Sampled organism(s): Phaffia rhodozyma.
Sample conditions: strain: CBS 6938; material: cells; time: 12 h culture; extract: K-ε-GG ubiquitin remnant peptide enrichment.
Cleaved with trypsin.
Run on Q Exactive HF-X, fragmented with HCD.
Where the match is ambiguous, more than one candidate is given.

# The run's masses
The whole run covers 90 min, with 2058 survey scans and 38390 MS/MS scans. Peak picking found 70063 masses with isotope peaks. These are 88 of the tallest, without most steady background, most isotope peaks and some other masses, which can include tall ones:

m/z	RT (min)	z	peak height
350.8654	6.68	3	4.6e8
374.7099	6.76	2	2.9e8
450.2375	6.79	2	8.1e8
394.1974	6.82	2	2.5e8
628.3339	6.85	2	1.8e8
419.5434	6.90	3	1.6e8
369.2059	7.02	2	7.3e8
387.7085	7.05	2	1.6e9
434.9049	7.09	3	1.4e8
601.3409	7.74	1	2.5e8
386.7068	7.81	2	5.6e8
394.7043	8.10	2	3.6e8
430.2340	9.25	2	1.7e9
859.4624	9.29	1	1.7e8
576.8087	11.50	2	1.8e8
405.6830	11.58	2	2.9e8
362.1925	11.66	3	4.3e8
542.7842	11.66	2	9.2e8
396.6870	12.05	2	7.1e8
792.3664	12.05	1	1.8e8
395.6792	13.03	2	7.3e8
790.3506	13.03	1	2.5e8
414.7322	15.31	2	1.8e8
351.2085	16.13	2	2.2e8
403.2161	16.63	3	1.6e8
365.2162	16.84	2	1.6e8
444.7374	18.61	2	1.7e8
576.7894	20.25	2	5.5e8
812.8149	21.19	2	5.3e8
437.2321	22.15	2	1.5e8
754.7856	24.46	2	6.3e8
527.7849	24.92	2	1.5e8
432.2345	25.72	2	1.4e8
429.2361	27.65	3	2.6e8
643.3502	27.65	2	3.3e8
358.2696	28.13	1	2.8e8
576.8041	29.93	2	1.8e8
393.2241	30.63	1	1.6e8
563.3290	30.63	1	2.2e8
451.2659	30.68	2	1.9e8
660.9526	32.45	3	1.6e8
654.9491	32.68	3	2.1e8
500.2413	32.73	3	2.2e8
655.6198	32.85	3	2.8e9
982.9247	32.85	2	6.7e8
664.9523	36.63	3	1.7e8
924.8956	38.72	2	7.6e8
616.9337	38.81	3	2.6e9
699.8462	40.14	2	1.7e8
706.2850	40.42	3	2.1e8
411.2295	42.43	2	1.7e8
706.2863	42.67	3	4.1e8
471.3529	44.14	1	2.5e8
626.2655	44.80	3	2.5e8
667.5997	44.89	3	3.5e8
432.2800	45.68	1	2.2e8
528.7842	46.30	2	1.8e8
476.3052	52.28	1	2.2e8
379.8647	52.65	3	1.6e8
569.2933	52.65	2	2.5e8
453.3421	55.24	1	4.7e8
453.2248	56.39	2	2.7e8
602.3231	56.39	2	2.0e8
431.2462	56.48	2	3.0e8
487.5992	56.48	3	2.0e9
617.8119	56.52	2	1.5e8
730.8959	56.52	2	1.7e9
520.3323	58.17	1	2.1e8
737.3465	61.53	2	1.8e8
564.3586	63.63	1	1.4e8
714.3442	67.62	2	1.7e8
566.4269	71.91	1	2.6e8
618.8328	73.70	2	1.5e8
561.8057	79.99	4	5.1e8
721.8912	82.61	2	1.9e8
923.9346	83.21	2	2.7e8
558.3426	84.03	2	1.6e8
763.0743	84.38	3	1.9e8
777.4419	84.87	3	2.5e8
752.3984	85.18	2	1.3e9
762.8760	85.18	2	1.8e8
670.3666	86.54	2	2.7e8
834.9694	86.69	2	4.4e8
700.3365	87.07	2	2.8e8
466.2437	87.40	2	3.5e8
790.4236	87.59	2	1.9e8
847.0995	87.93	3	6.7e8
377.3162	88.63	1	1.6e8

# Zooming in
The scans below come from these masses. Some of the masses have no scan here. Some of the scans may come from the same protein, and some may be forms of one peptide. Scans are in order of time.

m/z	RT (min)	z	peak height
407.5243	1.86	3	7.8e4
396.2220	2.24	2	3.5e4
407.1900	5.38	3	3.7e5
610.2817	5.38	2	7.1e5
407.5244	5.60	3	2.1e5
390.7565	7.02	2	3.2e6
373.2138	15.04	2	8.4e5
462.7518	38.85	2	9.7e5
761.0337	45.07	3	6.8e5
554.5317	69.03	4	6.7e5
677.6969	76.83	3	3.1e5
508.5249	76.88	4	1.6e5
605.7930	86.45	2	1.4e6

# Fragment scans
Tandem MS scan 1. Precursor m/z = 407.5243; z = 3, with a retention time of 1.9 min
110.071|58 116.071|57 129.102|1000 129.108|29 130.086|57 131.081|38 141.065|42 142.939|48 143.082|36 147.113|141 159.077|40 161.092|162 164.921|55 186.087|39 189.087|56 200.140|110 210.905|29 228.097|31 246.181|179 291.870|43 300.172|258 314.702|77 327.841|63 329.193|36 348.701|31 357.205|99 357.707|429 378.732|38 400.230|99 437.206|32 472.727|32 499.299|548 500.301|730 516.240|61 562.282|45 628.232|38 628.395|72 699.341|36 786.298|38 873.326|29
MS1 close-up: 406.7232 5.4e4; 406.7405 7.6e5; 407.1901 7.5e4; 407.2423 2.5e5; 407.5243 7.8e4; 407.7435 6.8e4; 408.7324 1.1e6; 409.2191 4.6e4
Peak identities: y1 147.113; y2 246.181; y5 562.282; y6 699.341; y8^2+ 437.206; y9^2+ 472.727; y10^2+ 516.240; b2 189.087; y1-H2O 129.102; y1-NH3 130.086; a2 161.092; imm H 110.071
Peptide call: TSSASSHSNDVK isolated at M+1
Confidence: confident
Also possible: none found
Source protein: Nascent polypeptide-associated complex subunit beta (A0A0F7SP57, Phaffia rhodozyma)

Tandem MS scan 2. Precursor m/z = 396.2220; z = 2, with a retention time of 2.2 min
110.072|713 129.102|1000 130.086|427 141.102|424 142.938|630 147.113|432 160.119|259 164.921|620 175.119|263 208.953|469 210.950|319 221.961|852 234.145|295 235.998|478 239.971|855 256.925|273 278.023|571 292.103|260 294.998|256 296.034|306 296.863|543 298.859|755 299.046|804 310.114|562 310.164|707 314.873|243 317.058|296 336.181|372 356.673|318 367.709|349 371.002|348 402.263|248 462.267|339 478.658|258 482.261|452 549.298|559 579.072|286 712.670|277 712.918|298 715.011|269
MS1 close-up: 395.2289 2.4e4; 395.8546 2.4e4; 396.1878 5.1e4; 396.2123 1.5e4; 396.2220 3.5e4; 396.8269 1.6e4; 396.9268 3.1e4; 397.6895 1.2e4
Peak identities: y1 175.119; y4 462.267; y5 549.298
Peptide call: KNSSISR
Confidence: fairly confident
Also possible: none found
Source protein: Uncharacterized conserved protein (A0A0F7SLU8, Phaffia rhodozyma)

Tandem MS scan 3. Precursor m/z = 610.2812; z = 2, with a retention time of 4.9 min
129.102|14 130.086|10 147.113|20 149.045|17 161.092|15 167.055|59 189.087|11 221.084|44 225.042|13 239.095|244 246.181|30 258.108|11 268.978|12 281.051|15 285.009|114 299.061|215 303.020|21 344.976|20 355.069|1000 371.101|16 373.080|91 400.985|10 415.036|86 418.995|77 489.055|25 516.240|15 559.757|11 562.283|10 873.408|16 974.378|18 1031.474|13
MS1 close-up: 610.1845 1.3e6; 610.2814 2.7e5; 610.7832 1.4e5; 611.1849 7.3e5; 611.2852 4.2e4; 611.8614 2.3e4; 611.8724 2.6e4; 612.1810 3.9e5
Peak identities: y1 147.113; y2 246.181; y5 562.283; y8 873.408; y10 1031.474; y10^2+ 516.240; y11^2+ 559.757; b2 189.087; b10 974.378; y1-H2O 129.102; y1-NH3 130.086; b3-H2O 258.108; a2 161.092
Peptide call: TSSASSHSNDVK
Confidence: fairly confident
Also possible: none found
Source protein: Nascent polypeptide-associated complex subunit beta (A0A0F7SP57, Phaffia rhodozyma)

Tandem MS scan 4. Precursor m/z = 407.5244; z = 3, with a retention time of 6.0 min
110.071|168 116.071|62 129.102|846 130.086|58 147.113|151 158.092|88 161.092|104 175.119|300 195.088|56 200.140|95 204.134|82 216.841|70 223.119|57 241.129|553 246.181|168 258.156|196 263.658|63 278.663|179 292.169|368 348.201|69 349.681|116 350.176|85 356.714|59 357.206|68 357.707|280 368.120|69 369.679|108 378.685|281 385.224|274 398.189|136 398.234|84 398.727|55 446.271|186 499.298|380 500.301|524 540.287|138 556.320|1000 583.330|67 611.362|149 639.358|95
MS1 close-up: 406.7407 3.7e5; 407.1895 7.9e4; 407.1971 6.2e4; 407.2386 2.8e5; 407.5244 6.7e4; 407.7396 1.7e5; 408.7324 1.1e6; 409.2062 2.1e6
Peak identities: y1 147.113; y2 246.181; y6^2+ 350.176; y1-H2O 129.102; y1-NH3 130.086; a2 161.092; imm H 110.071
Peptide call: TSSASSHSNDVK isolated at M+1
Confidence: leaning
Also possible: none found
Source protein: Nascent polypeptide-associated complex subunit beta (A0A0F7SP57, Phaffia rhodozyma), if the peptide is right

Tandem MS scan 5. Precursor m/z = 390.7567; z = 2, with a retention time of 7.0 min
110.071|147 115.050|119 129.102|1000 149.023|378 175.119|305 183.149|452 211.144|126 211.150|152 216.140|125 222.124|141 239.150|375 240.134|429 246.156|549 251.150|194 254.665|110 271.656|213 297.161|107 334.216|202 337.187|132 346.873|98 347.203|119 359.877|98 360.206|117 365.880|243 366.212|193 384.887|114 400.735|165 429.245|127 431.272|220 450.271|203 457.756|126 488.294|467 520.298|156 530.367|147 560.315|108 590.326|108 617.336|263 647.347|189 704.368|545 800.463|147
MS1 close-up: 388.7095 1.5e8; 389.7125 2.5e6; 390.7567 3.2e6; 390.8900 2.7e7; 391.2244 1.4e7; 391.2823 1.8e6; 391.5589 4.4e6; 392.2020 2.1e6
Peak identities: y5 530.367; y6^2+ 334.216; b2 251.150; y1-H2O 129.102; b5-H2O 488.294; imm H 110.071
Peptide call: LHAALKK
Confidence: fairly confident
Also possible: none found
Source protein: Nascent polypeptide-associated complex subunit beta (A0A0F7SP57, Phaffia rhodozyma)

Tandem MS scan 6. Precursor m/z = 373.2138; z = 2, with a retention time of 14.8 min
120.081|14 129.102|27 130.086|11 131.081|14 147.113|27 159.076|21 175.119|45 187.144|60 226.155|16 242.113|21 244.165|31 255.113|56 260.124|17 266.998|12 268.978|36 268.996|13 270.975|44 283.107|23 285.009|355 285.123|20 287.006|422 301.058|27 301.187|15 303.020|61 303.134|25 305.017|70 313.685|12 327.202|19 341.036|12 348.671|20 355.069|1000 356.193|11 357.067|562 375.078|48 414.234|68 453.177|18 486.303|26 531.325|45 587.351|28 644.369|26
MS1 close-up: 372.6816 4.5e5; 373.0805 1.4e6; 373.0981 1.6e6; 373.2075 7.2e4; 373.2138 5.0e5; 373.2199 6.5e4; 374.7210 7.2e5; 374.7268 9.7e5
Peak identities: y1 175.119; y4 486.303; y5 587.351; y6 644.369; b2 159.076; b3 260.124; y3-NH3 356.193; y6-H2O^2+ 313.685; b3-H2O 242.113; a2 131.081
Peptide call: TGTLPTR
Confidence: tentative
Also possible: none found
Source protein: Trna-dihydrouridine synthase 2 (A0A0F7SP21, Phaffia rhodozyma), if the peptide is right

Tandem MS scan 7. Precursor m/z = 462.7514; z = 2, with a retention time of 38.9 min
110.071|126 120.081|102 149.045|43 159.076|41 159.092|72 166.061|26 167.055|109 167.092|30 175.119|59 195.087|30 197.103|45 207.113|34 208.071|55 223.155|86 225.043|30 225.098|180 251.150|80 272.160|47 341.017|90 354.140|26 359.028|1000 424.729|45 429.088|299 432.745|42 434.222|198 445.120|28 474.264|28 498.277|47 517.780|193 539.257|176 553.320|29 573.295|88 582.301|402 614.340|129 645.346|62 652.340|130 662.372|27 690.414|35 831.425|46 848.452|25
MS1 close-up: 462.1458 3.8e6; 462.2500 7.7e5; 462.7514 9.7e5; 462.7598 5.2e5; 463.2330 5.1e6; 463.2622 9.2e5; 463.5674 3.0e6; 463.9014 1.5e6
Peak identities: y1 175.119; y4 539.257; y5 652.340; b2 159.076; b3 272.160
Peptide call: TGLISYNR isolated at M+1
Confidence: leaning
Also possible: none found
Source protein: Trna-dihydrouridine synthase 2 (A0A0F7SP21, Phaffia rhodozyma), if the peptide is right

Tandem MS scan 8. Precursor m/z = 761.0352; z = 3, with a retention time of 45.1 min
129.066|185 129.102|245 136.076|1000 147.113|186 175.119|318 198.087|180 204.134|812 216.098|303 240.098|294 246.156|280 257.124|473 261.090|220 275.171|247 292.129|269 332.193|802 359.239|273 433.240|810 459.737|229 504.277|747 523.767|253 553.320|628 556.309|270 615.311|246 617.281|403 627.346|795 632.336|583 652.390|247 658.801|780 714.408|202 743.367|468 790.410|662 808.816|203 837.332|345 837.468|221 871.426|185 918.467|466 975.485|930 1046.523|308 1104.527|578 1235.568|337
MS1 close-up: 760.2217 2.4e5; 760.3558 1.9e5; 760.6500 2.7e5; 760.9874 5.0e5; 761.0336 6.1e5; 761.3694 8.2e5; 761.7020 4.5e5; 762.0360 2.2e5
Peak identities: y1 147.113; y2 204.134; y3 275.171; y4 332.193; y5 433.240; y6 504.277; y7 632.336; y10 975.485; y11 1104.527; y12 1235.568; b4 556.309; b5 627.346; b6 790.410; b7 918.467; b7^2+ 459.737; b8 1046.523; b8^2+ 523.767; y1-H2O 129.102; y7-NH3 615.311; y8-NH3 743.367; y9-NH3 871.426; internal GA 129.066; internal SQ-H2O 198.087; internal SQ 216.098; internal QQ 257.124; internal ME 261.090; internal YQ 292.129; imm Y 136.076
Peptide call: K[+114.0429]LAEAYQQMESQQQATGAGK
Confidence: confident
Also possible: none found
Source protein: Nascent polypeptide-associated complex subunit beta (A0A0F7SP57, Phaffia rhodozyma)

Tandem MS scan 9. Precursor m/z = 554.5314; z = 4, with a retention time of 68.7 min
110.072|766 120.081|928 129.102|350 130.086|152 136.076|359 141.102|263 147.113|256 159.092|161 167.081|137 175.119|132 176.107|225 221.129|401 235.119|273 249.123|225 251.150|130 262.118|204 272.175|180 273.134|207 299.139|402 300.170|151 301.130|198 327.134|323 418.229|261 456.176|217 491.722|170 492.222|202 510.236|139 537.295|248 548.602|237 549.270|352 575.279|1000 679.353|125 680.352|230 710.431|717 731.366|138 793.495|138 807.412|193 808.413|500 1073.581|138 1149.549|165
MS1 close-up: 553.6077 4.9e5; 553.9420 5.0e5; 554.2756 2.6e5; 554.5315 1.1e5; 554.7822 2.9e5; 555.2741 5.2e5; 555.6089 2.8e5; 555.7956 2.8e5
Peak identities: y1 175.119; y5 710.431; y8 1073.581; y8^2+ 537.295; b2 249.123; b4 510.236; y11-NH3^2+ 731.366; b4-H2O 492.222; a2 221.129; imm H 110.072; imm F 120.081; imm Y 136.076
Peptide call: FTFNINQNYPHEPPK[+114.0429]VR
Confidence: fairly confident
Also possible: none found
Source protein: NEDD8-conjugating enzyme UBC12 (A0A0F7SGA8, Phaffia rhodozyma)

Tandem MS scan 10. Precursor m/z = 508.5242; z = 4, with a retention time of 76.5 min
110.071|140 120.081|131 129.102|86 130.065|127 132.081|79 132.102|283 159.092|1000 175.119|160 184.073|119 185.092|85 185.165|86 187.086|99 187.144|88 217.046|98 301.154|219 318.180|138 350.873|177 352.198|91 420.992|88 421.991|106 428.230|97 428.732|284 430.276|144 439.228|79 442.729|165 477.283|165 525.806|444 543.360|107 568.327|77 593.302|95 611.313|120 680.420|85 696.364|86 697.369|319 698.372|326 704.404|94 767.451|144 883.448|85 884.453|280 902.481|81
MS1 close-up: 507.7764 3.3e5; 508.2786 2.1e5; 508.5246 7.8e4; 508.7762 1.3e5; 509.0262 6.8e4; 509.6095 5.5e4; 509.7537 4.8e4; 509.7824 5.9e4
Peak identities: y1 175.119; y4 430.276; y5 543.360; y6 680.420; y7 767.451; y9^2+ 477.283; y10^2+ 525.806; y10^3+ 350.873; b3 352.198; b4 439.228; b6 611.313; b6-H2O 593.302; a2 187.144; internal PS 185.092; imm H 110.071; imm W 159.092
Peptide call: TLHSATPSWPSVSHLALAR
Confidence: confident
Also possible: none found
Source protein: Uncharacterized conserved protein (A0A0F7SLU8, Phaffia rhodozyma)

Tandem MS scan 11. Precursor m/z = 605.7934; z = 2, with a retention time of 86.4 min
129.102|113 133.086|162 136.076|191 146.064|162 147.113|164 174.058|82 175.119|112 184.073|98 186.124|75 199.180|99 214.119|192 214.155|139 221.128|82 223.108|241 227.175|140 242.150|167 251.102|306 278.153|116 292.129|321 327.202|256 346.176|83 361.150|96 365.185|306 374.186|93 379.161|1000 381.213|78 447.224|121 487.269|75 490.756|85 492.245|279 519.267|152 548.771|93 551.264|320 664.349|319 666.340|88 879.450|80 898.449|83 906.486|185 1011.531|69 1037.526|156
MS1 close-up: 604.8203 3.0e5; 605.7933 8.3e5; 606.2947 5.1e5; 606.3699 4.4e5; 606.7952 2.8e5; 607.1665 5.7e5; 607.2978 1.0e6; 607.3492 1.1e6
Peak identities: y1 147.113; y2 278.153; y3 365.185; y4 551.264; y5 664.349; y6 906.486; y7 1037.526; y7^2+ 519.267; b1 174.058; y1-H2O 129.102; a1 146.064; internal MK[+114.0429]I 487.269
Peptide call: [+42.0106]-MMK[+114.0429]IWSMK
Confidence: confident
Also possible: none found
Source protein: NEDD8-conjugating enzyme UBC12 (A0A0F7SGA8, Phaffia rhodozyma)

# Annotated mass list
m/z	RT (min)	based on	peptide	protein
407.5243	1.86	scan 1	TSSASSHSNDVK isolated at M+1	Nascent polypeptide-associated complex subunit beta (A0A0F7SP57)
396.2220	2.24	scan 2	KNSSISR	Uncharacterized conserved protein (A0A0F7SLU8)
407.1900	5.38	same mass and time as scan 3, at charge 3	TSSASSHSNDVK	Nascent polypeptide-associated complex subunit beta (A0A0F7SP57)
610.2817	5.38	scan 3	TSSASSHSNDVK	Nascent polypeptide-associated complex subunit beta (A0A0F7SP57)
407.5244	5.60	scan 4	TSSASSHSNDVK isolated at M+1 (uncertain)	Nascent polypeptide-associated complex subunit beta (A0A0F7SP57), if the peptide is right
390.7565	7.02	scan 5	LHAALKK	Nascent polypeptide-associated complex subunit beta (A0A0F7SP57)
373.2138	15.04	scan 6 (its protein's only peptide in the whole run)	TGTLPTR (uncertain)	Trna-dihydrouridine synthase 2 (A0A0F7SP21), if the peptide is right (rests on one peptide)
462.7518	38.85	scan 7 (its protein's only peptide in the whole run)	TGLISYNR isolated at M+1 (uncertain)	Trna-dihydrouridine synthase 2 (A0A0F7SP21), if the peptide is right (rests on one peptide)
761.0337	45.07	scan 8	K[+114.0429]LAEAYQQMESQQQATGAGK	Nascent polypeptide-associated complex subunit beta (A0A0F7SP57)
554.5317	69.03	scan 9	FTFNINQNYPHEPPK[+114.0429]VR	NEDD8-conjugating enzyme UBC12 (A0A0F7SGA8)
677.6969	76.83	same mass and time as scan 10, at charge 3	TLHSATPSWPSVSHLALAR	Uncharacterized conserved protein (A0A0F7SLU8)
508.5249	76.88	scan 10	TLHSATPSWPSVSHLALAR	Uncharacterized conserved protein (A0A0F7SLU8)
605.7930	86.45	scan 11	[+42.0106]-MMK[+114.0429]IWSMK	NEDD8-conjugating enzyme UBC12 (A0A0F7SGA8)

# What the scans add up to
- Scans 1, 3, 5 and 8: 3 peptides of Nascent polypeptide-associated complex subunit beta (A0A0F7SP57, Phaffia rhodozyma). These scans cover residues 28-46 and 117-136 of its 169 residues. Scan 4 may belong here too.
- Scans 2 and 10: 2 peptides of Uncharacterized conserved protein (A0A0F7SLU8, Phaffia rhodozyma). These scans cover residues 578-596 and 972-978 of its 1327 residues.
- Scans 9 and 11: 2 peptides of NEDD8-conjugating enzyme UBC12 (A0A0F7SGA8, Phaffia rhodozyma). These scans cover residues 1-8 and 72-88 of its 176 residues.